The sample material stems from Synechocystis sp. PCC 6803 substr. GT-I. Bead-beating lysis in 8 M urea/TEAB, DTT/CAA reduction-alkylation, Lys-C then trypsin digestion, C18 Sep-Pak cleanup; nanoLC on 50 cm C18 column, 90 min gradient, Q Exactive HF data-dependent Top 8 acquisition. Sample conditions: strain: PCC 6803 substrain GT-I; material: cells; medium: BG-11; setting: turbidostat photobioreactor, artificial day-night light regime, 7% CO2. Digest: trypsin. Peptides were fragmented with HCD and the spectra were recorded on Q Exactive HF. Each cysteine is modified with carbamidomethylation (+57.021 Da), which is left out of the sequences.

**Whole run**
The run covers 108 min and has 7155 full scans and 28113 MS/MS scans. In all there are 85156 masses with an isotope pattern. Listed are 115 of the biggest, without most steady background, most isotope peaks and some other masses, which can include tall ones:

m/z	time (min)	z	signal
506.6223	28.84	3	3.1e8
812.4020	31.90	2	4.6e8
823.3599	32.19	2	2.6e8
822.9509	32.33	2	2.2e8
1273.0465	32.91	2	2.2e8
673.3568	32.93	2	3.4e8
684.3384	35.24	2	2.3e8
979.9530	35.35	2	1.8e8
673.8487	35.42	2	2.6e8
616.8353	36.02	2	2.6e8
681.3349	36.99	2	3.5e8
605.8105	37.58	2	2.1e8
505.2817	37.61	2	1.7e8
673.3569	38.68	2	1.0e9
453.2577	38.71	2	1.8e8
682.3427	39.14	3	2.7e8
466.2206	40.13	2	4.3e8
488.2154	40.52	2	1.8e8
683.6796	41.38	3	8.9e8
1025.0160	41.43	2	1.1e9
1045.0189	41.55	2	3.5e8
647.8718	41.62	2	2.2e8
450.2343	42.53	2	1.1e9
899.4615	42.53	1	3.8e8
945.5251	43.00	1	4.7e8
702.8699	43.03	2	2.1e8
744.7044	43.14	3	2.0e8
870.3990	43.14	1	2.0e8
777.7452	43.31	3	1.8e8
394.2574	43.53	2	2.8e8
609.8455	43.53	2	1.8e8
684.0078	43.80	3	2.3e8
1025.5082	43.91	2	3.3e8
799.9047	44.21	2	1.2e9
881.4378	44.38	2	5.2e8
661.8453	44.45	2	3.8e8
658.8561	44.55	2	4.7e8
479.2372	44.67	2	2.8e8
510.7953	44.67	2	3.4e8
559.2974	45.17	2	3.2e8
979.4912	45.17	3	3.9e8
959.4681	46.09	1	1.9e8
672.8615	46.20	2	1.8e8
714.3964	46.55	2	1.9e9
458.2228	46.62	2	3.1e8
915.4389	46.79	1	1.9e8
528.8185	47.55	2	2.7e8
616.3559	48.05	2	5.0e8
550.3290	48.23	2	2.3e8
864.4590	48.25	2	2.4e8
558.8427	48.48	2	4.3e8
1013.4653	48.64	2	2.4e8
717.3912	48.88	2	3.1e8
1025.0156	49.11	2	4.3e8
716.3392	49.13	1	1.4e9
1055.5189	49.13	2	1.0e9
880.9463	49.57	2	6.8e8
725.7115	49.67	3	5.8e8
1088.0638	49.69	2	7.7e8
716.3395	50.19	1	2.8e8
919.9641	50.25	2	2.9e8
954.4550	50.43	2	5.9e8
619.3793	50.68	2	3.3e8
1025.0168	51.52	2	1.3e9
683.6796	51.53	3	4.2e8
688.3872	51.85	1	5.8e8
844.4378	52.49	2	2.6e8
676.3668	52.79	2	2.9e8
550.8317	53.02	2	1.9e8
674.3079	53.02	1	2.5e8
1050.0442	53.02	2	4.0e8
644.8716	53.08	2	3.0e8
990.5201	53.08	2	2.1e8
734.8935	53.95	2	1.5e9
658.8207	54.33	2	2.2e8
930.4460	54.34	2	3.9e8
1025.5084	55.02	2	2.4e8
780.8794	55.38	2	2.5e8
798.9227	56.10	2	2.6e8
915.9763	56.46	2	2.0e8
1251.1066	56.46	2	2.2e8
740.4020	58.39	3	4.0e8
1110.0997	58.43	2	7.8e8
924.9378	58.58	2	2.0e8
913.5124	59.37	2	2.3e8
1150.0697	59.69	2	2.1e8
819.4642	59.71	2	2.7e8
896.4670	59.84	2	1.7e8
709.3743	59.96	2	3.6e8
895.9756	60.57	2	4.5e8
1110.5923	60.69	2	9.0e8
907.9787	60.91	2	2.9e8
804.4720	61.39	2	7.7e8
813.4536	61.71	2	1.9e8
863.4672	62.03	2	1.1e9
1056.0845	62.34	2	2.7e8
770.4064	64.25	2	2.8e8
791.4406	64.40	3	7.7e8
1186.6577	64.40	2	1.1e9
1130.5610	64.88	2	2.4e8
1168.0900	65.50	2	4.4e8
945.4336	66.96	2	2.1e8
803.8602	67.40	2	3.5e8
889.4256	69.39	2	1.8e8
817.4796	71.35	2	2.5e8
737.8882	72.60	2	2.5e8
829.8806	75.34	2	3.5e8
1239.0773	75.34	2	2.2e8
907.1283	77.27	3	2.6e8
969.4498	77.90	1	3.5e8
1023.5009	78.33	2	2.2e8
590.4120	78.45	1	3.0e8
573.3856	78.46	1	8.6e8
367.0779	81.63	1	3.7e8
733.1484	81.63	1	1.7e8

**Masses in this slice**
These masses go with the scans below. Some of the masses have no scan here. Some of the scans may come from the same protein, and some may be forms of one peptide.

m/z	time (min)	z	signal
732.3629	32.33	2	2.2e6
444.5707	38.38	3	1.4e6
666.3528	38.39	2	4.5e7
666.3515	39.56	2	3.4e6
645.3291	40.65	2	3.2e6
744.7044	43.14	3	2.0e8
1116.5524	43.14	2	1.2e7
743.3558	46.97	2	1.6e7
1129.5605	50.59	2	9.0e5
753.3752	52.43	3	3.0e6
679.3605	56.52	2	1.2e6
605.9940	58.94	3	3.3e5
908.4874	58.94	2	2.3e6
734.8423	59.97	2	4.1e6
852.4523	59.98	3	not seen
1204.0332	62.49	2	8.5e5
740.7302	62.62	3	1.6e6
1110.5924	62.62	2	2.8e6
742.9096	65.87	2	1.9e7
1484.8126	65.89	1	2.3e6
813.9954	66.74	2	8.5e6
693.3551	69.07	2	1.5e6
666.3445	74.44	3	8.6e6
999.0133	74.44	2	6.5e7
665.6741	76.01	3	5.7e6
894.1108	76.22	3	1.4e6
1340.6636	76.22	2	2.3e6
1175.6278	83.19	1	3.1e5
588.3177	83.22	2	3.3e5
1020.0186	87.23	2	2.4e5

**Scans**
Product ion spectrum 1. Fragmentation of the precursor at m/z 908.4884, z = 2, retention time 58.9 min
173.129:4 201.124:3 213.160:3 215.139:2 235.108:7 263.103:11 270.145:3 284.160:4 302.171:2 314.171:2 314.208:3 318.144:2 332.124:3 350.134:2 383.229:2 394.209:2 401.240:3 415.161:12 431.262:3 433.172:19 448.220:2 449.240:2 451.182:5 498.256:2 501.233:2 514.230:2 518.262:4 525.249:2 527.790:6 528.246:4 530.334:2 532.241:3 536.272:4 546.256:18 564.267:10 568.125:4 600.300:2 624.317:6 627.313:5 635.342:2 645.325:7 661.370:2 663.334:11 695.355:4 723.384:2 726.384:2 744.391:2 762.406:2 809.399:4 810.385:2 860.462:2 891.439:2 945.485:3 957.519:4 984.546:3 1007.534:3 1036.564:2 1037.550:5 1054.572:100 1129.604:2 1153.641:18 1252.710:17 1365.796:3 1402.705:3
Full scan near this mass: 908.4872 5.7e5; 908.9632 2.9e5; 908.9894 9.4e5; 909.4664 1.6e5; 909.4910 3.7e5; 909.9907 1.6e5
Fragment annotation: 431.262 y4 | 530.334 y5 | 661.370 y6 | 860.462 y8 | 957.519 y9 | 1054.572 y10 | 527.790 y10++ | 1153.641 y11 | 1252.710 y12 | 1365.796 y13 | 263.103 b2 | 350.134 b3 | 451.182 b4 | 564.267 b5 | 663.334 b6 | 762.406 b7 | 1037.550 y10-NH3 | 332.124 b3-H2O | 433.172 b4-H2O | 546.256 b5-H2O | 645.325 b6-H2O | 744.391 b7-H2O | 235.108 a2 | 536.272 a5 | 635.342 a6 | 213.160 int IV | 215.139 int TI | 284.160 int STI-H2O | 302.171 int STI | 314.208 int TIV | 394.209 int PPAQ | 401.240 int STIV | 449.240 int FSTI | 525.249 int PPAQM | 624.317 int PPAQMV
Sequence: DFSTIVVPPAQMVANVK
How sure: 99%
Runners-up: n/a
Source protein: Nitrate/nitrite binding protein NrtA (nrtA, P73452)

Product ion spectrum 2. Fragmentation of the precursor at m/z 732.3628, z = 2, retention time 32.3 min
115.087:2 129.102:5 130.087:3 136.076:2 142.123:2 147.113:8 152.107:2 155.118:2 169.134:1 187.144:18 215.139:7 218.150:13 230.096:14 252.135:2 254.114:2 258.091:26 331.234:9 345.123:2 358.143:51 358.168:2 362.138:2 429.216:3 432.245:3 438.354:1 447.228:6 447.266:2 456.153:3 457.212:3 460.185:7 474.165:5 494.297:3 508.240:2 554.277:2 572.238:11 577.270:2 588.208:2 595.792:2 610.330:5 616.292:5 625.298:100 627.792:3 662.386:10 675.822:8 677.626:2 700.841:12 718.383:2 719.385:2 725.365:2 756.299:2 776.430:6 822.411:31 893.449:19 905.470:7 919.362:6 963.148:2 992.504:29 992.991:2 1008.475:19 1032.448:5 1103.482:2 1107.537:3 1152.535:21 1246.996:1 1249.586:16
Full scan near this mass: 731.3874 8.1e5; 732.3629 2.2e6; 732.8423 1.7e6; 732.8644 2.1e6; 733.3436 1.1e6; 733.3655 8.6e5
Fragment annotation: 147.113 y1 | 218.150 y2 | 331.234 y3 | 494.297 y4 | 662.386 y6 | 776.430 y7 | 905.470 y8 | 992.504 y9 | 1152.535 y10 | 1249.586 y11 | 625.298 y11++ | 675.822 y12++ | 215.139 b2 | 129.102 y1-H2O | 130.087 y1-NH3 | 616.292 y11-H2O++ | 187.144 a2 | 230.096 int PC-CO | 258.091 int PC | 345.123 int PCS | 474.165 int PCSE | 588.208 int PCSEN | 136.076 imm. Y
Sequence: LTPCSENPAYLAK
How sure: 99%
Runners-up: n/a
Source protein: Photosystem I reaction center subunit III (psaF, P29256)

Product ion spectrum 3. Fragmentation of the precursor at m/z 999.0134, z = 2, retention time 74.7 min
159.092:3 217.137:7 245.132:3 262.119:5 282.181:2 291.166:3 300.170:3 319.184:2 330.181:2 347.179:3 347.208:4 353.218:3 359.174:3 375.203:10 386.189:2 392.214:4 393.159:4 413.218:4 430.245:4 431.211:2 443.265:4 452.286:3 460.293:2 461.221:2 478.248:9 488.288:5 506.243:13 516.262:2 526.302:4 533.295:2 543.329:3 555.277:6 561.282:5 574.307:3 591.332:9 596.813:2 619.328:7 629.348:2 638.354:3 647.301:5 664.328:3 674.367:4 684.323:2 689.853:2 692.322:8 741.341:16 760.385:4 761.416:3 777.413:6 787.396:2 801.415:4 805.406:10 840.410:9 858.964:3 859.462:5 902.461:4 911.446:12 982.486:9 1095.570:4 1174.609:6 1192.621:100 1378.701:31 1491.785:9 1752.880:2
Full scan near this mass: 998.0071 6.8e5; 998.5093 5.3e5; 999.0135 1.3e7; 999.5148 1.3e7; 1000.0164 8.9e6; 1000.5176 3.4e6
Fragment annotation: 291.166 y3 | 392.214 y4 | 555.277 y5 | 684.323 y6 | 741.341 y7 | 840.410 y8 | 911.446 y9 | 982.486 y10 | 1095.570 y11 | 1192.621 y12 | 596.813 y12++ | 1378.701 y13 | 689.853 y13++ | 1491.785 y14 | 245.132 b2 | 359.174 b4 | 506.243 b5 | 619.328 b6 | 805.406 b7 | 902.461 b8 | 1174.609 y12-H2O | 787.396 b7-H2O | 217.137 a2 | 478.248 a5 | 591.332 a6 | 777.413 a7 | 262.119 int GGF | 282.181 int PLA | 300.170 int LW | 353.218 int PLAA | 375.203 int LGGF | 452.286 int PLAAV | 159.092 imm. W
Sequence: MLGGFLWPLAAVGEYTSGK
How sure: 99%
Runners-up: n/a
Source protein: Photosystem I reaction center subunit III (psaF, P29256)

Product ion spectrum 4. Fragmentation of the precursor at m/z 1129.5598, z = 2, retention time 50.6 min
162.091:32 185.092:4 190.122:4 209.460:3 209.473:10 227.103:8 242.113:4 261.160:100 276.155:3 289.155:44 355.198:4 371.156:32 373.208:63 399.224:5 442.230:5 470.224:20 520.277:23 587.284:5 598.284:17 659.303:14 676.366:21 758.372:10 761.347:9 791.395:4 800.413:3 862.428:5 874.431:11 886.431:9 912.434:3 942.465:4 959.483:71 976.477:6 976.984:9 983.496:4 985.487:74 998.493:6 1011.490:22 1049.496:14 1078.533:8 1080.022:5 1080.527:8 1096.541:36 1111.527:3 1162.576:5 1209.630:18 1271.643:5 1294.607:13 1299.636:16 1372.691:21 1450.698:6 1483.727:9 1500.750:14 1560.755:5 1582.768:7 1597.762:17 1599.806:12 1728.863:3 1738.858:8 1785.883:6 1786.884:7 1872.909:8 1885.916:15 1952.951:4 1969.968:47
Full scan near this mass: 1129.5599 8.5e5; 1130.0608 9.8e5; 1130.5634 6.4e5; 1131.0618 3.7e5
Fragment annotation: 276.155 y2 | 373.208 y3 | 520.277 y4 | 676.366 y6 | 791.395 y7 | 862.428 y8 | 959.483 y9 | 1096.541 y10 | 1209.630 y11 | 1372.691 y12 | 1500.750 y13 | 1599.806 y14 | 800.413 y14++ | 1728.863 y15 | 1785.883 y16 | 1872.909 y17 | 1969.968 y18 | 985.487 y18++ | 289.155 b2 | 659.303 b6 | 758.372 b7 | 886.431 b8 | 1049.496 b9 | 1162.576 b10 | 1299.636 b11 | 1582.768 b14 | 1738.858 b16 | 1885.916 b17 | 355.198 y3-H2O | 942.465 y9-NH3 | 1078.533 y10-H2O | 1483.727 y13-NH3 | 1952.951 y18-NH3 | 976.477 y18-H2O++ | 1450.698 b13-NH3 | 261.160 a2 | 1271.643 a11 | 185.092 int PS | 227.103 int PE | 242.113 int PSG | 371.156 int PSGE | 470.224 int PSGEV | 587.284 int PADGVF | 598.284 int PSGEVQ | 976.984 y18-H2O++ isotope | 1786.884 y16 isotope
Sequence: [+26.0157]-VYPSGEVQYLHPADGVFPEK
How sure: 40%
Runners-up: another sequence or form (confidence 60%)
Source protein: Photosystem I reaction center subunit II (psaD, P19569), if the peptide is right

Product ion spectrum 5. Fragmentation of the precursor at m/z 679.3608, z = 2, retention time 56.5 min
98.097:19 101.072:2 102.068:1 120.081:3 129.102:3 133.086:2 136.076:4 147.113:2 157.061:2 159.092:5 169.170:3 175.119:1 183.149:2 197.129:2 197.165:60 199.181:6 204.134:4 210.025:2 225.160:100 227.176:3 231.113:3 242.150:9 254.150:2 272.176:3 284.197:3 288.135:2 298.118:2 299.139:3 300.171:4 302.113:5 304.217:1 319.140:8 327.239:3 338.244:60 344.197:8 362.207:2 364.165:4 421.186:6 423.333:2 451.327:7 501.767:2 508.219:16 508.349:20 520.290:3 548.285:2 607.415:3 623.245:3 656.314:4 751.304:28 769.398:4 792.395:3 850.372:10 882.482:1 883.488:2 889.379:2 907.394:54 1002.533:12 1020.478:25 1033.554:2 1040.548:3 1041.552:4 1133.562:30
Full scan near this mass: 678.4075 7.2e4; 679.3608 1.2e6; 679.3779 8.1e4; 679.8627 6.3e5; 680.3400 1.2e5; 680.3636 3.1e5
Fragment annotation: 147.113 y1 | 204.134 y2 | 364.165 y3 | 421.186 y4 | 508.219 y5 | 623.245 y6 | 751.304 y8 | 850.372 y9 | 907.394 y10 | 1020.478 y11 | 1133.562 y12 | 225.160 b2 | 338.244 b3 | 451.327 b4 | 508.349 b5 | 607.415 b6 | 129.102 y1-H2O | 889.379 y10-H2O | 98.097 a1 | 197.165 a2 | 423.333 a4 | 199.181 int LI-CO | 227.176 int LI | 284.197 int LIG
Sequence: [+26.0157]-VVLIGVAGDSGCGK
How sure: 90%
Runners-up: n/a
Source protein: Phosphoribulokinase (prk, P37101)

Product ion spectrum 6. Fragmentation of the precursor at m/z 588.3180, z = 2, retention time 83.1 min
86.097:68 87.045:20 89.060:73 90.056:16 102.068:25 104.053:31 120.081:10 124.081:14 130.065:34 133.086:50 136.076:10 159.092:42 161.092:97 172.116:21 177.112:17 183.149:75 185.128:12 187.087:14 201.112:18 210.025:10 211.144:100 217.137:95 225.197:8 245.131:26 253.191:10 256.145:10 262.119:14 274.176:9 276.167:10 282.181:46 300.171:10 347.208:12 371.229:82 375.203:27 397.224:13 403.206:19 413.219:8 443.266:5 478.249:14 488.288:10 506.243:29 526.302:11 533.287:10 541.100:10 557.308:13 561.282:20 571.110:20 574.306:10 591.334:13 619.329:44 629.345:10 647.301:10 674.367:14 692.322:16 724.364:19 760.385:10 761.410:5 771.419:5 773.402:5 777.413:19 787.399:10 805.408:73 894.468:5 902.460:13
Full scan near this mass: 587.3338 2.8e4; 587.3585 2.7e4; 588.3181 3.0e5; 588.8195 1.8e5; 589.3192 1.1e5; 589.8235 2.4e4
Against scan 3, the neutral mass is about 821.39 Da lighter. Recurring here: scan 3's b2, b5, b6, b7 and b8. Moved by the same mass: scan 3's y9 to 90.056 (y1 here), y10 to 161.092 (y2 here), y11 to 274.176 (y3 here), y12 to 371.229 (y4 here), y13 to 557.308 (y5 here).
Fragment annotation: 90.056 y1 | 161.092 y2 | 274.176 y3 | 371.229 y4 | 557.308 y5 | 245.131 b2 | 506.243 b5 | 619.329 b6 | 805.408 b7 | 902.460 b8 | 787.399 b7-H2O | 217.137 a2 | 478.249 a5 | 591.334 a6 | 777.413 a7 | 183.149 int PL-CO | 185.128 int LA | 211.144 int PL | 262.119 int GGF | 282.181 int PLA | 300.171 int LW | 375.203 int LGGF | 397.224 int LWP | 86.097 imm. L/I | 104.053 imm. M | 120.081 imm. F | 159.092 imm. W
Sequence: MLGGFLWPLAA
How sure: 99%
Runners-up: n/a
Source protein: Photosystem I reaction center subunit III (psaF, P29256)

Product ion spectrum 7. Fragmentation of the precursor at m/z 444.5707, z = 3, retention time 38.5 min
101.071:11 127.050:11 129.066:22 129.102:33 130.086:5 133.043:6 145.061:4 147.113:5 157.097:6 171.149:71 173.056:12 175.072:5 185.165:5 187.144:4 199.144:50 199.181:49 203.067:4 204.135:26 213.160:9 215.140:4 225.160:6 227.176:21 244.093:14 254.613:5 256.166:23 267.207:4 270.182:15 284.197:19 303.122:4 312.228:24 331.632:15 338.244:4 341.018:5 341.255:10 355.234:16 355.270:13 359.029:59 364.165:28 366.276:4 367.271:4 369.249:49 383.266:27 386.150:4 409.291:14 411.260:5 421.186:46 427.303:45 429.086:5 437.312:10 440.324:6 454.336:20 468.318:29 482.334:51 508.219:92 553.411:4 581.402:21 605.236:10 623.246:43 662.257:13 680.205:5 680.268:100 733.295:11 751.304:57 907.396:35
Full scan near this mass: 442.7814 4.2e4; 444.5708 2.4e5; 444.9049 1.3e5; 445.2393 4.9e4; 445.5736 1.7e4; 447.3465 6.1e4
Relative to scan 5, this peptide measures about 26.02 Da lighter. Shared peaks include scan 5's y1, y2, y3, y4, y5, y6, y8 and y10. Moved by the same mass: that scan's b2 to 199.144, b3 to 312.228, b5 to 482.334, b6 to 581.402.
Fragment annotation: 147.113 y1 | 204.135 y2 | 364.165 y3 | 421.186 y4 | 508.219 y5 | 254.613 y5++ | 623.246 y6 | 680.268 y7 | 751.304 y8 | 907.396 y10 | 199.144 b2 | 312.228 b3 | 482.334 b5 | 581.402 b6 | 129.102 y1-H2O | 130.086 y1-NH3 | 605.236 y6-H2O | 303.122 y6-H2O++ | 662.257 y7-H2O | 331.632 y7-H2O++ | 733.295 y8-H2O | 171.149 a2 | 454.336 a5 | 553.411 a6 | 101.071 int AG-CO | 127.050 int SG-H2O | 129.066 int AG | 145.061 int SG | 157.097 int GV | 173.056 int GD | 175.072 int DS-CO | 185.165 int VL-CO | 199.181 int LI-CO | 203.067 int DS | 213.160 int VL | 227.176 int LI | 244.093 int AGD | 270.182 int IGV | 284.197 int LIG | 383.266 int VLIG | 133.043 imm. C(cam)
Sequence: VVLIGVAGDSGCGK
How sure: 99%
Runners-up: n/a
Source protein: Phosphoribulokinase (prk, P37101)

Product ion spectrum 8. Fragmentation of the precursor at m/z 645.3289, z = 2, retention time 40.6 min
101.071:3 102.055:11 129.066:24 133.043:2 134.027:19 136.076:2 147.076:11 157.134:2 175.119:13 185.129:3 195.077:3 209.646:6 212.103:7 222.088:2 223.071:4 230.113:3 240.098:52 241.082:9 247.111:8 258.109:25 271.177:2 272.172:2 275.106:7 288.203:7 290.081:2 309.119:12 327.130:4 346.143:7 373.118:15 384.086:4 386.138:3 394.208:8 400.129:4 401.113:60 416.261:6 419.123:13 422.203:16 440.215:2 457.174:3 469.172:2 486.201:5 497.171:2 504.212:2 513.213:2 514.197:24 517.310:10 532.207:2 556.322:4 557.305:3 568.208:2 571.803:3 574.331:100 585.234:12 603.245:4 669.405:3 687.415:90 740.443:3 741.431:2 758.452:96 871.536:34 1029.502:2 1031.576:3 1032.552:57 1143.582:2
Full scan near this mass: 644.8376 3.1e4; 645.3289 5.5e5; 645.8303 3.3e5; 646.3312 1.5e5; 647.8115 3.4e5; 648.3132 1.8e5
Fragment annotation: 175.119 y1 | 288.203 y2 | 416.261 y3 | 517.310 y4 | 574.331 y5 | 687.415 y6 | 758.452 y7 | 871.536 y8 | 1031.576 y9 | 419.123 b3 | 532.207 b4 | 603.245 b5 | 271.177 y2-NH3 | 556.322 y5-H2O | 557.305 y5-NH3 | 669.405 y6-H2O | 740.443 y7-H2O | 741.431 y7-NH3 | 1143.582 y10-NH3 | 571.803 y10-H2O++ | 241.082 b2-H2O | 401.113 b3-H2O | 514.197 b4-H2O | 585.234 b5-H2O | 102.055 a1 | 504.212 a4 | 157.134 int LA-CO | 185.129 int LA | 212.103 int TQ-H2O | 230.113 int TQ | 290.081 int Q[+0.9840]C | 101.071 imm. Q | 133.043 imm. C(cam)
Sequence: EQ[+0.9840]CLALGTQLR
How sure: 90%
Runners-up: n/a
Source protein: Photosystem I reaction center subunit II (psaD, P19569)

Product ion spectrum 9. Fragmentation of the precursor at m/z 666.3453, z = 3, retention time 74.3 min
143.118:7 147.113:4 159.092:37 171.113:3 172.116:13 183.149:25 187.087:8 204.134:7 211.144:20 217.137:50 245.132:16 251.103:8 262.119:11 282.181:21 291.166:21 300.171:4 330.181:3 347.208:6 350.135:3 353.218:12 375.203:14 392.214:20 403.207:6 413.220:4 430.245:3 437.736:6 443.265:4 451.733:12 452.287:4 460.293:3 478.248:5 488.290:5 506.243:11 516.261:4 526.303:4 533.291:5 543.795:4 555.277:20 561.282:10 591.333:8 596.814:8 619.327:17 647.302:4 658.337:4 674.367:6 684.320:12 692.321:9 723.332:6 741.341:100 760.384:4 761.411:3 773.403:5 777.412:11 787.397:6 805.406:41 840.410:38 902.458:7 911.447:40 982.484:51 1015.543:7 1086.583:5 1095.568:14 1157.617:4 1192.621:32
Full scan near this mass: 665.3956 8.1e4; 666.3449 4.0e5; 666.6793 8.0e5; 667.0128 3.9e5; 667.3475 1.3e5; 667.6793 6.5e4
The same neutral mass as scan 3, in a different charge state and at about the same time. Recurring here: that scan's y6, y7, y8, y9, y10, y11, y12 and y12++.
Fragment annotation: 147.113 y1 | 204.134 y2 | 291.166 y3 | 392.214 y4 | 555.277 y5 | 684.320 y6 | 741.341 y7 | 840.410 y8 | 911.447 y9 | 982.484 y10 | 1095.568 y11 | 1192.621 y12 | 596.814 y12++ | 245.132 b2 | 506.243 b5 | 619.327 b6 | 805.406 b7 | 902.458 b8 | 1015.543 b9 | 1086.583 b10 | 1157.617 b11 | 723.332 y7-H2O | 787.397 b7-H2O | 217.137 a2 | 478.248 a5 | 591.333 a6 | 777.412 a7 | 143.118 int LG-CO | 171.113 int LG | 183.149 int PL-CO | 211.144 int PL | 262.119 int GGF | 282.181 int PLA | 300.171 int LW | 350.135 int GEY | 353.218 int PLAA | 375.203 int LGGF | 452.287 int PLAAV | 159.092 imm. W
Sequence: MLGGFLWPLAAVGEYTSGK
How sure: 99%
Runners-up: n/a
Source protein: Photosystem I reaction center subunit III (psaF, P29256)

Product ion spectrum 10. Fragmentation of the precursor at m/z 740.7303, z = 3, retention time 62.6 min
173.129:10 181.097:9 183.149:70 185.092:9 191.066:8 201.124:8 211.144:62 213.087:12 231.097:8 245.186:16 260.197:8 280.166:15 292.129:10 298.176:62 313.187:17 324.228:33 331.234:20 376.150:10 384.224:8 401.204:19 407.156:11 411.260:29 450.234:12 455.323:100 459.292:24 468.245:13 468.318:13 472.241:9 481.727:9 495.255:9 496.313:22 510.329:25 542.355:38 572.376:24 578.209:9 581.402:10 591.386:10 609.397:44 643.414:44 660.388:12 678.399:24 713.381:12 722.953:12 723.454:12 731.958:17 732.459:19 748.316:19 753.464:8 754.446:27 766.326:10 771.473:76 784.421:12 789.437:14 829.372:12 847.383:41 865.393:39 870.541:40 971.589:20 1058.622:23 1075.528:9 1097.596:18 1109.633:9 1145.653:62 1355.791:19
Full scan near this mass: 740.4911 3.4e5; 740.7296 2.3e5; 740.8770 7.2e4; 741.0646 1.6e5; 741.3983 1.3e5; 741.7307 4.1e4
Fragment annotation: 260.197 y2 | 331.234 y3 | 459.292 y4 | 572.376 y5 | 643.414 y6 | 771.473 y7 | 870.541 y8 | 971.589 y9 | 1058.622 y10 | 1145.653 y11 | 1355.791 y13 | 678.399 y13++ | 231.097 b2 | 754.446 y7-NH3 | 213.087 b2-H2O | 376.150 b3-H2O | 578.209 b5-NH3 | 748.316 b7-NH3 | 847.383 b8-NH3 | 280.166 int PIS-H2O | 298.176 int PIS | 313.187 int QAI | 384.224 int AIQA
Sequence: ETYNSLGVPISSTVQAIQAIK picked at isotope +1
How sure: 90%
Runners-up: n/a
Source protein: Allophycocyanin beta chain (apcB, Q01952)

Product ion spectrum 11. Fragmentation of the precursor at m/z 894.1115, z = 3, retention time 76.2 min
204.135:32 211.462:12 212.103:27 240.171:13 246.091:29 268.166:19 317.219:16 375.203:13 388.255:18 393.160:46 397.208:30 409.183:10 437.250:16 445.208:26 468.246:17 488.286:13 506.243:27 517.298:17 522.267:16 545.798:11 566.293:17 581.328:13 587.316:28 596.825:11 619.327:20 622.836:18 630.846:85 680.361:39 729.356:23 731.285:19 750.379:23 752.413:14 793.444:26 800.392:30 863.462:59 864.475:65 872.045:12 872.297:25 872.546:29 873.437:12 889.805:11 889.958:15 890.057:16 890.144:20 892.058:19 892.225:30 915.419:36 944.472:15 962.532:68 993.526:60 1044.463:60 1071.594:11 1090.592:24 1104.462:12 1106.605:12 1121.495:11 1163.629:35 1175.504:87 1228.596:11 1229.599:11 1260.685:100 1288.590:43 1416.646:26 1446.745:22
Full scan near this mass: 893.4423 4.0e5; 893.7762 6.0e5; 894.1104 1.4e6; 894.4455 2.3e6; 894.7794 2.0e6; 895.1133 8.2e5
Fragment annotation: 204.135 y2 | 317.219 y3 | 388.255 y4 | 517.298 y5 | 680.361 y6 | 793.444 y7 | 864.475 y8 | 993.526 y9 | 1106.605 y10 | 1163.629 y11 | 1260.685 y12 | 630.846 y12++ | 1446.745 y14 | 246.091 b2 | 393.160 b3 | 506.243 b4 | 619.327 b5 | 1121.495 b10 | 1104.462 b10-NH3 | 268.166 int PGI | 375.203 int NFL | 397.208 int IDAP | 468.246 int PGIEA | 488.286 int NFLL | 581.328 int PGIEAL
Sequence: MNFLLTNDDGIDAPGIEALYEALGK
How sure: 99%
Runners-up: n/a
Source protein: Putative 5'-nucleotidase alr3139 (sll1459, P73440)

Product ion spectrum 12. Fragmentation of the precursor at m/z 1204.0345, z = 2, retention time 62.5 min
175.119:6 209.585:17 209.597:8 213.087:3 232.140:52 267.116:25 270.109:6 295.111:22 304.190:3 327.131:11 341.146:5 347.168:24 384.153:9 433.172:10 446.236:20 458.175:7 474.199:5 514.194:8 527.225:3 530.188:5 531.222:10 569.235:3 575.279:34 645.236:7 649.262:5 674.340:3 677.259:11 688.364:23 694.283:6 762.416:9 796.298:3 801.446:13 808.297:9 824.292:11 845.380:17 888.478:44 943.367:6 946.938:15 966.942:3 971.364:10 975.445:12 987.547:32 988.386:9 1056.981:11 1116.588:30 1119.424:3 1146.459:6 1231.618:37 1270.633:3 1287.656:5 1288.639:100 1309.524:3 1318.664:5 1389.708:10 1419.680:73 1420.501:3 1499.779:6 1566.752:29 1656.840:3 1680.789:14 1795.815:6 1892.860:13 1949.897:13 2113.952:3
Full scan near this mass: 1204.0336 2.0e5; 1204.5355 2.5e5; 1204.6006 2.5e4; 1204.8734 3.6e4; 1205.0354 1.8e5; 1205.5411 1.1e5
Fragment annotation: 175.119 y1 | 232.140 y2 | 347.168 y3 | 446.236 y4 | 575.279 y5 | 688.364 y6 | 801.446 y7 | 888.478 y8 | 987.547 y9 | 1116.588 y10 | 1231.618 y11 | 1288.639 y12 | 1419.680 y13 | 1566.752 y14 | 1680.789 y15 | 1795.815 y16 | 1892.860 y17 | 946.938 y17++ | 1949.897 y18 | 975.445 y18++ | 1056.981 y19++ | 295.111 b2 | 458.175 b3 | 988.386 b8 | 1119.424 b9 | 1270.633 y12-H2O | 966.942 y18-NH3++ | 824.292 b7-NH3 | 971.364 b8-NH3 | 267.116 a2 | 213.087 int PD | 270.109 int GPD | 327.131 int YY | 384.153 int YYG | 433.172 int YGPD | 474.199 int PDNF
Sequence: MYYGPDNFMGN[+0.9840]EVSLLEVDGR
How sure: 99%
Runners-up: n/a
Source protein: Phosphoribulokinase (prk, P37101)

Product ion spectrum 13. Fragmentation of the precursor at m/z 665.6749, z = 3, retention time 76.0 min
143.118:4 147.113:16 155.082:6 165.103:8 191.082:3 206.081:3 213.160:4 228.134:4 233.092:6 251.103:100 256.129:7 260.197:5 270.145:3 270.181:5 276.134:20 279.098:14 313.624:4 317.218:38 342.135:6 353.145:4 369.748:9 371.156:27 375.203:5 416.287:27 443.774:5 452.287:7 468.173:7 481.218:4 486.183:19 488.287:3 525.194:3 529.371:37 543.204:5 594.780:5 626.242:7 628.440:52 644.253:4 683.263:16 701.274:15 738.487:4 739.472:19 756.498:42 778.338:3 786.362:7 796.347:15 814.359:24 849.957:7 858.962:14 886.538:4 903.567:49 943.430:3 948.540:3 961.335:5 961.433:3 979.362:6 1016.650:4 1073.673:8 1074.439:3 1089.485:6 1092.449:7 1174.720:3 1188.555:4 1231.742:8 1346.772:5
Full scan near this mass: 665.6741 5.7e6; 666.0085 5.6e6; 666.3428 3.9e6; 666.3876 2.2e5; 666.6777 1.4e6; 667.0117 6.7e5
Fragment annotation: 147.113 y1 | 260.197 y2 | 317.218 y3 | 416.287 y4 | 529.371 y5 | 628.440 y6 | 756.498 y7 | 903.567 y8 | 452.287 y8++ | 1016.650 y9 | 1073.673 y10 | 1174.720 y11 | 1231.742 y12 | 1346.772 y13 | 858.962 y17++ | 279.098 b2 | 979.362 b10 | 1092.449 b11 | 739.472 y7-NH3 | 886.538 y8-NH3 | 443.774 y8-NH3++ | 849.957 y17-H2O++ | 1074.439 b11-H2O | 251.103 a2 | 155.082 int PG | 213.160 int VL | 228.134 int QV | 256.129 int PGT | 270.181 int LVG | 276.134 int FQ | 371.156 int PGTD | 375.203 int FQV | 486.183 int PGTDN[+0.9840] | 488.287 int LFQV | 543.204 int PGTDN[+0.9840]G
Sequence: DYPGTDN[+0.9840]GTGLFQVLVGLK
How sure: 95%
Runners-up: n/a
Source protein: Phosphoribulokinase (prk, P37101)

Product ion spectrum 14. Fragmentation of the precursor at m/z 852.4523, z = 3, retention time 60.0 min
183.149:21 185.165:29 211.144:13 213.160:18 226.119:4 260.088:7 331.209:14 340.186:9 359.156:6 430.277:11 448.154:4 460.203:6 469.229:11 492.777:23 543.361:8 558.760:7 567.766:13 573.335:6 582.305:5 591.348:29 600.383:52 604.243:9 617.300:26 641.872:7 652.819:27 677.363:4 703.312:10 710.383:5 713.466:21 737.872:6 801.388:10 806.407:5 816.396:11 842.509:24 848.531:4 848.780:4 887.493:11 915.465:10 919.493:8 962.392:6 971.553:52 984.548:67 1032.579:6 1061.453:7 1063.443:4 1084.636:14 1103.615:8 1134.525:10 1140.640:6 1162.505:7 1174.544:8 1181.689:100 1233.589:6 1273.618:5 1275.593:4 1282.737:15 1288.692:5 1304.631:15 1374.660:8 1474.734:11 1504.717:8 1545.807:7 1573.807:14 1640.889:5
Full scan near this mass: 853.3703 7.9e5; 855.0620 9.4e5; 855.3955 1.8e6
Fragment annotation: none made
Sequence: unknown

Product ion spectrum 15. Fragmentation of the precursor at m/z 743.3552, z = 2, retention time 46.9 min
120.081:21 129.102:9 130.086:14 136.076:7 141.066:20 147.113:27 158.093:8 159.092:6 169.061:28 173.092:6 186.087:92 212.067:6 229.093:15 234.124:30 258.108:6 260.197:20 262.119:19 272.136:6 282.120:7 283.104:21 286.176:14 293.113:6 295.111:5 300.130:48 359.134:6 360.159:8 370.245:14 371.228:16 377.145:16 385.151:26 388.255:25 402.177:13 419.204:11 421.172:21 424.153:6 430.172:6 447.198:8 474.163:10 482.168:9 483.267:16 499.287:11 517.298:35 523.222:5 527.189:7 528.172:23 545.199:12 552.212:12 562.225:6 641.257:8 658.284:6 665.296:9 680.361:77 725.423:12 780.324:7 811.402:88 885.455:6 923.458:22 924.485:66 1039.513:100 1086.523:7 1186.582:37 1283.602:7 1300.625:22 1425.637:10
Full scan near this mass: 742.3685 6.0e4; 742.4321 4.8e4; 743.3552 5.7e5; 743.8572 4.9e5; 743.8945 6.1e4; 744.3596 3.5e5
Fragment annotation: 147.113 y1 | 260.197 y2 | 388.255 y3 | 517.298 y4 | 680.361 y5 | 811.402 y6 | 924.485 y7 | 1039.513 y8 | 1186.582 y9 | 1300.625 y10 | 186.087 b2 | 300.130 b3 | 447.198 b4 | 562.225 b5 | 129.102 y1-H2O | 130.086 y1-NH3 | 370.245 y3-H2O | 371.228 y3-NH3 | 499.287 y4-H2O | 1283.602 y10-NH3 | 169.061 b2-NH3 | 282.120 b3-H2O | 283.104 b3-NH3 | 430.172 b4-NH3 | 545.199 b5-NH3 | 658.284 b6-NH3 | 158.093 a2 | 272.136 a3 | 419.204 a4 | 229.093 int NN | 234.124 int NF-CO | 258.108 int EQ | 262.119 int NF | 293.113 int YE | 295.111 int MY | 360.159 int DLM | 377.145 int NFD | 421.172 int YEQ | 424.153 int MYE | 523.222 int DLMY | 552.212 int MYEQ | 120.081 imm. F | 136.076 imm. Y
Sequence: ANNFDLMYEQIK
How sure: 99%
Runners-up: n/a
Source protein: Phosphoribulokinase (prk, P37101)

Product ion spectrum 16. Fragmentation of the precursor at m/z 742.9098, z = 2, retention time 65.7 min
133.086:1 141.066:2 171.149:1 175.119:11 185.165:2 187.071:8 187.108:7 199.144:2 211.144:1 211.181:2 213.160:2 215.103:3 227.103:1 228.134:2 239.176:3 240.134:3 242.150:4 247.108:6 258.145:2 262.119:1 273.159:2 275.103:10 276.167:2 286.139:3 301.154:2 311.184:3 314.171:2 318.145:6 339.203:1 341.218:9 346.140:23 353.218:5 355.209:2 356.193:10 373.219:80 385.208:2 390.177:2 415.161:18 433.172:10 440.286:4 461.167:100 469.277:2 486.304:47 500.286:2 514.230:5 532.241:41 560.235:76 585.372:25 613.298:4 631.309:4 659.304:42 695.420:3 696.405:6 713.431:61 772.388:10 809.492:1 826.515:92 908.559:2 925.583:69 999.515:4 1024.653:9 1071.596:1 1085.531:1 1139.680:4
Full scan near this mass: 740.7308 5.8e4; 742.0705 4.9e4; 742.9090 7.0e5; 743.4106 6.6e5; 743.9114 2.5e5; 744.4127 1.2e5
Fragment annotation: 175.119 y1 | 276.167 y2 | 373.219 y3 | 486.304 y4 | 585.372 y5 | 713.431 y6 | 826.515 y7 | 925.583 y8 | 1024.653 y9 | 1139.680 y10 | 275.103 b2 | 346.140 b3 | 461.167 b4 | 560.235 b5 | 659.304 b6 | 772.388 b7 | 999.515 b9 | 355.209 y3-H2O | 356.193 y3-NH3 | 469.277 y4-NH3 | 695.420 y6-H2O | 696.405 y6-NH3 | 809.492 y7-NH3 | 908.559 y8-NH3 | 247.108 a2 | 318.145 a3 | 433.172 a4 | 532.241 a5 | 631.309 a6 | 171.149 int VV-CO | 185.165 int VI-CO | 187.071 int AD | 187.108 int DV-CO | 199.144 int VV | 211.144 int LP | 213.160 int VI | 215.103 int DV | 228.134 int QV | 242.150 int IQ | 286.139 int ADV | 314.171 int DVV | 341.218 int VIQ | 385.208 int ADVV | 440.286 int VVIQ
Sequence: [-17.0265]-QYADVVIQVLPTR
How sure: 99%
Runners-up: n/a
Source protein: Phosphoribulokinase (prk, P37101)

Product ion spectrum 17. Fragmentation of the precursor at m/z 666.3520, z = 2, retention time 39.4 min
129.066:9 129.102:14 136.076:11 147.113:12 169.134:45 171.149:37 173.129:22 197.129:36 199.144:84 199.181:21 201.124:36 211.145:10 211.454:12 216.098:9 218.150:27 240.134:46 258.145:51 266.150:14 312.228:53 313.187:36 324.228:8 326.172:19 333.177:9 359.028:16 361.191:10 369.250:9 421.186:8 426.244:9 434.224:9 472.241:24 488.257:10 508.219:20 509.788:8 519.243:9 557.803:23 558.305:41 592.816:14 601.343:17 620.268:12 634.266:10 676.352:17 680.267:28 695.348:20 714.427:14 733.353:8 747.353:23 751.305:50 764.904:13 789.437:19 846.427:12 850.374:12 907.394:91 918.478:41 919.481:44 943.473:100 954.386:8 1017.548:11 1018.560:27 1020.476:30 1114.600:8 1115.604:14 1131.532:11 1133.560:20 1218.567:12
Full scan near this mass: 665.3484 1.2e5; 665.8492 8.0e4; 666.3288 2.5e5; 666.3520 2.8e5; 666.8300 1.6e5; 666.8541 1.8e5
Same neutral mass as scan 7, in a different charge state. The peaks in common include scan 7's b2, b3, y1, y4, y5, y7, y8 and y10.
Fragment annotation: 147.113 y1 | 421.186 y4 | 508.219 y5 | 680.267 y7 | 751.305 y8 | 850.374 y9 | 907.394 y10 | 1020.476 y11 | 1133.560 y12 | 199.144 b2 | 312.228 b3 | 129.102 y1-H2O | 171.149 a2
Sequence: VVLIGVAGDSGCGK
How sure: 99%
Runners-up: n/a
Source protein: Phosphoribulokinase (prk, P37101)

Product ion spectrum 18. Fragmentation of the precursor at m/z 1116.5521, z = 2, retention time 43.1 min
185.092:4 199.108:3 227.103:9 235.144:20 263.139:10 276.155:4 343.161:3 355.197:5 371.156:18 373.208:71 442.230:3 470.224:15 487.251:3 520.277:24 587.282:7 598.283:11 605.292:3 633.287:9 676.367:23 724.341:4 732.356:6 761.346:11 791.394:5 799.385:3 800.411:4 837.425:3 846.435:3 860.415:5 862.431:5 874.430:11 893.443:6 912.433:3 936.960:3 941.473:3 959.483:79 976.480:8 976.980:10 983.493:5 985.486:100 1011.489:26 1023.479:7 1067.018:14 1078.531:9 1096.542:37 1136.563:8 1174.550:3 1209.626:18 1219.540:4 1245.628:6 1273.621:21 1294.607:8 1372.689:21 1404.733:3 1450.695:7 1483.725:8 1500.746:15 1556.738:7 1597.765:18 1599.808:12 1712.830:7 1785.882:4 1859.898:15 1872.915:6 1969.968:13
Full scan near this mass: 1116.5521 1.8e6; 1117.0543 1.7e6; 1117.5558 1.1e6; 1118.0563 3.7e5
Fragment annotation: 276.155 y2 | 373.208 y3 | 520.277 y4 | 676.367 y6 | 791.394 y7 | 862.431 y8 | 959.483 y9 | 1096.542 y10 | 1209.626 y11 | 1372.689 y12 | 1500.746 y13 | 1599.808 y14 | 800.411 y14++ | 1785.882 y16 | 893.443 y16++ | 1872.915 y17 | 936.960 y17++ | 1969.968 y18 | 985.486 y18++ | 1067.018 y19++ | 263.139 b2 | 633.287 b6 | 732.356 b7 | 860.415 b8 | 1023.479 b9 | 1136.563 b10 | 1273.621 b11 | 1556.738 b14 | 1712.830 b16 | 1859.898 b17 | 355.197 y3-H2O | 941.473 y9-H2O | 1078.531 y10-H2O | 1483.725 y13-NH3 | 976.480 y18-H2O++ | 976.980 y18-NH3++ | 235.144 a2 | 605.292 a6 | 1245.628 a11 | 185.092 int PS | 199.108 int PE-CO | 227.103 int PE | 343.161 int ADGV | 371.156 int PSGE | 470.224 int PSGEV | 587.282 int PADGVF | 598.283 int PSGEVQ
Sequence: VYPSGEVQYLHPADGVFPEK
How sure: 99%
Runners-up: n/a
Source protein: Photosystem I reaction center subunit II (psaD, P19569)

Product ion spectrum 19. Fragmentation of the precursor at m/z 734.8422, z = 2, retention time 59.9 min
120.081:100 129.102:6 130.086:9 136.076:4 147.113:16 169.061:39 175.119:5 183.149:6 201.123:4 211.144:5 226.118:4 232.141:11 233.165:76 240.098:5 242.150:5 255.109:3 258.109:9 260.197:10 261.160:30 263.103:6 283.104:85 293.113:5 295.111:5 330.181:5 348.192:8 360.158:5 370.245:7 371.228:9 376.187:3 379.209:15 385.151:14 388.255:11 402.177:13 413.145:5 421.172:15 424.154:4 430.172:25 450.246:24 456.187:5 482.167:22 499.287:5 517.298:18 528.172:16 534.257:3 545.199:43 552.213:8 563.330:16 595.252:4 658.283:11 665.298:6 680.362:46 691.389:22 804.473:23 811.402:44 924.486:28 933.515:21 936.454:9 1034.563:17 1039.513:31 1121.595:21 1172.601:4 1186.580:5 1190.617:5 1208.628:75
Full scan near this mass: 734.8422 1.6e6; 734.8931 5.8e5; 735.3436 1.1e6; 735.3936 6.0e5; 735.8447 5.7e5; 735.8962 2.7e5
Compared with scan 15, the neutral mass is about 17.03 Da lighter. Shared peaks include that scan's y2, y3, y4, y5, y6, y7, y8 and y9. Shifted by that mass: scan 15's b2 to 169.061, b3 to 283.104, b4 to 430.172, b5 to 545.199.
Fragment annotation: 147.113 y1 | 260.197 y2 | 388.255 y3 | 517.298 y4 | 680.362 y5 | 811.402 y6 | 924.486 y7 | 1039.513 y8 | 1186.580 y9 | 169.061 b2 | 283.104 b3 | 430.172 b4 | 545.199 b5 | 658.283 b6 | 129.102 y1-H2O | 130.086 y1-NH3 | 370.245 y3-H2O | 371.228 y3-NH3 | 499.287 y4-H2O | 413.145 b4-NH3 | 528.172 b5-NH3 | 255.109 a3 | 402.177 a4 | 240.098 int EQ-H2O | 242.150 int QI | 258.109 int EQ | 263.103 int FD | 293.113 int YE | 295.111 int MY | 360.158 int DLM | 376.187 int FDL | 421.172 int YEQ | 424.154 int MYE | 534.257 int YEQI | 552.213 int MYEQ | 120.081 imm. F | 136.076 imm. Y
Sequence: AN[-17.0265]NFDLMYEQIK
How sure: 70%
Runners-up: another sequence or form (confidence 30%)
Source protein: Phosphoribulokinase (prk, P37101), if the peptide is right

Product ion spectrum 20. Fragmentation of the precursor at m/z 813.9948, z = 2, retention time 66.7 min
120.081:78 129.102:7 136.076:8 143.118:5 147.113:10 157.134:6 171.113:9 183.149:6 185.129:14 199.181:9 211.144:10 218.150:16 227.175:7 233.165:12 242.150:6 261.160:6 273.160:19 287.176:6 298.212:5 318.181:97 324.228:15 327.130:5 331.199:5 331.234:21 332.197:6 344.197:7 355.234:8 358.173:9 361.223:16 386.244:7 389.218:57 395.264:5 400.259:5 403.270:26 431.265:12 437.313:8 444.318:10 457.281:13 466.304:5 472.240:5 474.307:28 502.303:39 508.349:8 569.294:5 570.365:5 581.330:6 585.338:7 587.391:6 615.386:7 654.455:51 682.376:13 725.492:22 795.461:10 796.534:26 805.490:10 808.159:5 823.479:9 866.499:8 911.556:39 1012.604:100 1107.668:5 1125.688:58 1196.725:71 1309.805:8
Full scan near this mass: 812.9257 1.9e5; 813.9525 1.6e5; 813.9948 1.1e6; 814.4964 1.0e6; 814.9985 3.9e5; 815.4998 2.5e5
Fragment annotation: 147.113 y1 | 218.150 y2 | 331.234 y3 | 444.318 y4 | 654.455 y6 | 725.492 y7 | 796.534 y8 | 911.556 y9 | 1012.604 y10 | 1125.688 y11 | 1196.725 y12 | 1309.805 y13 | 171.113 b2 | 318.181 b3 | 431.265 b4 | 502.303 b5 | 615.386 b6 | 129.102 y1-H2O | 1107.668 y11-H2O | 143.118 a2 | 403.270 a4 | 474.307 a5 | 587.391 a6 | 805.490 p-NH3++ | 157.134 int IA-CO | 183.149 int PL-CO | 185.129 int IA | 199.181 int LI-CO | 211.144 int PL | 227.175 int LI | 233.165 int FI-CO | 261.160 int FI | 298.212 int IAL | 324.228 int PLI | 332.197 int FIA | 389.218 int GFIA | 395.264 int APLI | 437.313 int PLII | 508.349 int PLIIA | 120.081 imm. F
Sequence: LGFIALTDAAPLIIAK
How sure: 99%
Runners-up: n/a
Source protein: Nitrate/nitrite binding protein NrtA (nrtA, P73452)

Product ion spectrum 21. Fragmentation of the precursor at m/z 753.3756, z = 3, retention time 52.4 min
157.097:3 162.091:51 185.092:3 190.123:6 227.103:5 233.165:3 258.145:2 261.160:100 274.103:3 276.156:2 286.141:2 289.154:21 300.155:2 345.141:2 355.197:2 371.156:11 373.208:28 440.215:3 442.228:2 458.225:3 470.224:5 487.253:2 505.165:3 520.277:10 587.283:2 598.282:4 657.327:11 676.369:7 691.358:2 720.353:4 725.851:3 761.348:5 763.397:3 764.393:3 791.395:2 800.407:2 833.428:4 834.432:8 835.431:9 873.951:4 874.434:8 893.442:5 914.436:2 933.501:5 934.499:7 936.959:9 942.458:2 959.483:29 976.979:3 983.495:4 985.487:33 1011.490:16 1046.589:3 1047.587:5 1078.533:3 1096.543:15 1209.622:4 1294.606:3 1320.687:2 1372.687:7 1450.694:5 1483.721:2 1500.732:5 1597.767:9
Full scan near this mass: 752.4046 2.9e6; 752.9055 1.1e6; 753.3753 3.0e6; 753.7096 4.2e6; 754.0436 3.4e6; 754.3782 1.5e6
Against scan 18, the neutral mass is about 26.02 Da heavier. Shared peaks include that scan's y9, y10, y11, y12, y14++, y16++, y17++ and y18++. Moved by the same mass: scan 18's b2 to 289.154.
Fragment annotation: 276.156 y2 | 373.208 y3 | 520.277 y4 | 676.369 y6 | 791.395 y7 | 959.483 y9 | 1096.543 y10 | 1209.622 y11 | 1372.687 y12 | 800.407 y14++ | 893.442 y16++ | 936.959 y17++ | 985.487 y18++ | 657.327 y18+++ | 289.154 b2 | 258.145 y2-H2O | 355.197 y3-H2O | 942.458 y9-NH3 | 1078.533 y10-H2O | 1483.721 y13-NH3 | 976.979 y18-NH3++ | 1450.694 b13-NH3 | 725.851 b13-NH3++ | 261.160 a2 | 157.097 int GV | 185.092 int PS | 227.103 int PE | 274.103 int SGE | 286.141 int GEV | 371.156 int PSGE | 440.215 int PADGV | 470.224 int PSGEV | 587.283 int PADGVF | 598.282 int PSGEVQ
Sequence: [+26.0157]-VYPSGEVQYLHPADGVFPEK
How sure: 80%
Runners-up: another sequence or form (confidence 20%)
Source protein: Photosystem I reaction center subunit II (psaD, P19569), if the peptide is right

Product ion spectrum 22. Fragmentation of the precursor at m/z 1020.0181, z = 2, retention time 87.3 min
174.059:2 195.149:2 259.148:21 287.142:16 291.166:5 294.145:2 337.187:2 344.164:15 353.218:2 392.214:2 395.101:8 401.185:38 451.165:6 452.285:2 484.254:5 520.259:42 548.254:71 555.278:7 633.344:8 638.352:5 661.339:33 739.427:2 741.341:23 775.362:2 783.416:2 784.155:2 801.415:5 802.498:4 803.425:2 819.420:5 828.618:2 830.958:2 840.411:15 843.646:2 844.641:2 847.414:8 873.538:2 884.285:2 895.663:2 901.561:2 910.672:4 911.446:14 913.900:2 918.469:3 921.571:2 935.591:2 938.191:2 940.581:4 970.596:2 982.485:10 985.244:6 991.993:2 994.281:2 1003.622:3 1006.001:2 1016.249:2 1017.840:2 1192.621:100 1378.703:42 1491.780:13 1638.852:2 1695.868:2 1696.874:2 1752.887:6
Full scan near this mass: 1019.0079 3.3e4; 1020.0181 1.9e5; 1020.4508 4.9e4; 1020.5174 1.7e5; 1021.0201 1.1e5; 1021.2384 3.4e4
Compared with scan 9, this peptide measures about 42.01 Da heavier. The peaks in common include that scan's y3, y4, y5, y7, y8, y9, y10 and y12. Moved by the same mass: scan 9's b2 to 287.142, b5 to 548.254, b6 to 661.339, b7 to 847.414.
Fragment annotation: 291.166 y3 | 392.214 y4 | 555.278 y5 | 741.341 y7 | 840.411 y8 | 911.446 y9 | 982.485 y10 | 1192.621 y12 | 1378.703 y13 | 1491.780 y14 | 1638.852 y15 | 1695.868 y16 | 1752.887 y17 | 174.059 b1 | 287.142 b2 | 344.164 b3 | 401.185 b4 | 548.254 b5 | 661.339 b6 | 847.414 b7 | 337.187 b4-CH4SO | 484.254 b5-CH4SO | 783.416 b7-CH4SO | 259.148 a2 | 520.259 a5 | 633.344 a6 | 819.420 a7 | 353.218 int PLAA | 452.285 int PLAAV | 1696.874 y16 isotope
Sequence: [+26.0157]-M[+15.9949]LGGFLWPLAAVGEYTSGK
How sure: 90%
Runners-up: n/a
Source protein: Photosystem I reaction center subunit III (psaF, P29256)

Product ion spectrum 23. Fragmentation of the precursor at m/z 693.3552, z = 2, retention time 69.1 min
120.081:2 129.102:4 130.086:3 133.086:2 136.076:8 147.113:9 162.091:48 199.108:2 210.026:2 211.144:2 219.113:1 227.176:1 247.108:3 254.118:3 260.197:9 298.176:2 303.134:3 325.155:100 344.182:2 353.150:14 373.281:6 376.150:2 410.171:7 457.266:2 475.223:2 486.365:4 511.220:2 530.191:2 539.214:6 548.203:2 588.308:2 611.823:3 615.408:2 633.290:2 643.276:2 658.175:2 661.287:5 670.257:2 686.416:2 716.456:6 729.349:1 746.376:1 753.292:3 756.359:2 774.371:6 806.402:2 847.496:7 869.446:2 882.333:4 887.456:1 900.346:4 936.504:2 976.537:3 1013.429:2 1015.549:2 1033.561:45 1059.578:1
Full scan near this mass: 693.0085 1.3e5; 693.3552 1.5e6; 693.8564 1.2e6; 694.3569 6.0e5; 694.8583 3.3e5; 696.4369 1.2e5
Fragment annotation: 147.113 y1 | 260.197 y2 | 373.281 y3 | 486.365 y4 | 615.408 y5 | 716.456 y6 | 847.496 y7 | 976.537 y8 | 1033.561 y9 | 353.150 b2 | 410.171 b3 | 539.214 b4 | 670.257 b5 | 900.346 b7 | 1013.429 b8 | 129.102 y1-H2O | 130.086 y1-NH3 | 1015.549 y9-H2O | 753.292 b6-H2O | 882.333 b7-H2O | 162.091 a1 | 325.155 a2 | 511.220 a4 | 227.176 int LL | 344.182 int TEL | 457.266 int TELL | 475.223 int MTEL | 136.076 imm. Y
Sequence: [+26.0157]-YYGEMTELLLK
How sure: 55%
Runners-up: another sequence or form (confidence 45%)
Source protein: Phosphoribulokinase (prk, P37101), if the peptide is right

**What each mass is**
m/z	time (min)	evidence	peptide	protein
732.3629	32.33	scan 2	LTPCSENPAYLAK	psaF
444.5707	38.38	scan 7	VVLIGVAGDSGCGK	prk
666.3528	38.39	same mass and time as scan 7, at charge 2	VVLIGVAGDSGCGK	prk
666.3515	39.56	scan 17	VVLIGVAGDSGCGK	prk
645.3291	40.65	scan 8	EQ[+0.9840]CLALGTQLR	psaD
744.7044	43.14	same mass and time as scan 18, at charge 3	VYPSGEVQYLHPADGVFPEK	psaD
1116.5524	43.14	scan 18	VYPSGEVQYLHPADGVFPEK	psaD
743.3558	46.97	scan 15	ANNFDLMYEQIK	prk
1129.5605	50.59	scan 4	[+26.0157]-VYPSGEVQYLHPADGVFPEK (only a guess)	psaD, if the peptide is right
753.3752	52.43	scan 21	[+26.0157]-VYPSGEVQYLHPADGVFPEK (uncertain)	psaD, if the peptide is right
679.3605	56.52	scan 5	[+26.0157]-VVLIGVAGDSGCGK	prk
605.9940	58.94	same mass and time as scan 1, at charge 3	DFSTIVVPPAQMVANVK	nrtA
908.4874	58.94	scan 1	DFSTIVVPPAQMVANVK	nrtA
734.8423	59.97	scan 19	AN[-17.0265]NFDLMYEQIK (uncertain)	prk, if the peptide is right
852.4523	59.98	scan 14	not assigned	-
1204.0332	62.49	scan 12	MYYGPDNFMGN[+0.9840]EVSLLEVDGR	prk
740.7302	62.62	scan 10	ETYNSLGVPISSTVQAIQAIK picked at isotope +1	apcB
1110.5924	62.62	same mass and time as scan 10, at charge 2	ETYNSLGVPISSTVQAIQAIK picked at isotope +1	apcB
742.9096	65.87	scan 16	[-17.0265]-QYADVVIQVLPTR	prk
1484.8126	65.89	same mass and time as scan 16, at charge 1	[-17.0265]-QYADVVIQVLPTR	prk
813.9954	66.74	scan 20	LGFIALTDAAPLIIAK	nrtA
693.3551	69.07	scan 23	[+26.0157]-YYGEMTELLLK (uncertain)	prk, if the peptide is right
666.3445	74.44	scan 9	MLGGFLWPLAAVGEYTSGK	psaF
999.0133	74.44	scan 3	MLGGFLWPLAAVGEYTSGK	psaF
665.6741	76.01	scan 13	DYPGTDN[+0.9840]GTGLFQVLVGLK	prk
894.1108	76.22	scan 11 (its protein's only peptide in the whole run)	MNFLLTNDDGIDAPGIEALYEALGK	sll1459 (rests on one peptide)
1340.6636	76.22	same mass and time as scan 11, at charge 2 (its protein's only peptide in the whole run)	MNFLLTNDDGIDAPGIEALYEALGK	sll1459 (rests on one peptide)
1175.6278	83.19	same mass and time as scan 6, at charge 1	MLGGFLWPLAA	psaF
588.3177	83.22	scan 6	MLGGFLWPLAA	psaF
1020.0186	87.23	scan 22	[+26.0157]-M[+15.9949]LGGFLWPLAAVGEYTSGK	psaF

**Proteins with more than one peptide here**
- Scans 1 and 20: 2 peptides of Nitrate/nitrite binding protein NrtA (nrtA, P73452). These scans cover residues 66-81 and 214-230 of its 446 residues.
- Scans 2, 3, 6, 9 and 22: 3 peptides of Photosystem I reaction center subunit III (psaF, P29256). These scans cover residues 29-41 and 134-152 of its 165 residues.
- Scans 5, 7, 12, 13, 15, 16 and 17: 5 peptides of Phosphoribulokinase (prk, P37101). These scans cover residues 8-21, 65-76, 177-189, 242-262 and 296-314 of its 332 residues. Scans 19 and 23 may belong here too.
- Scans 8 and 18: 2 peptides of Photosystem I reaction center subunit II (psaD, P19569). These scans cover residues 63-73 and 88-107 of its 141 residues. Scans 4 and 21 may belong here too.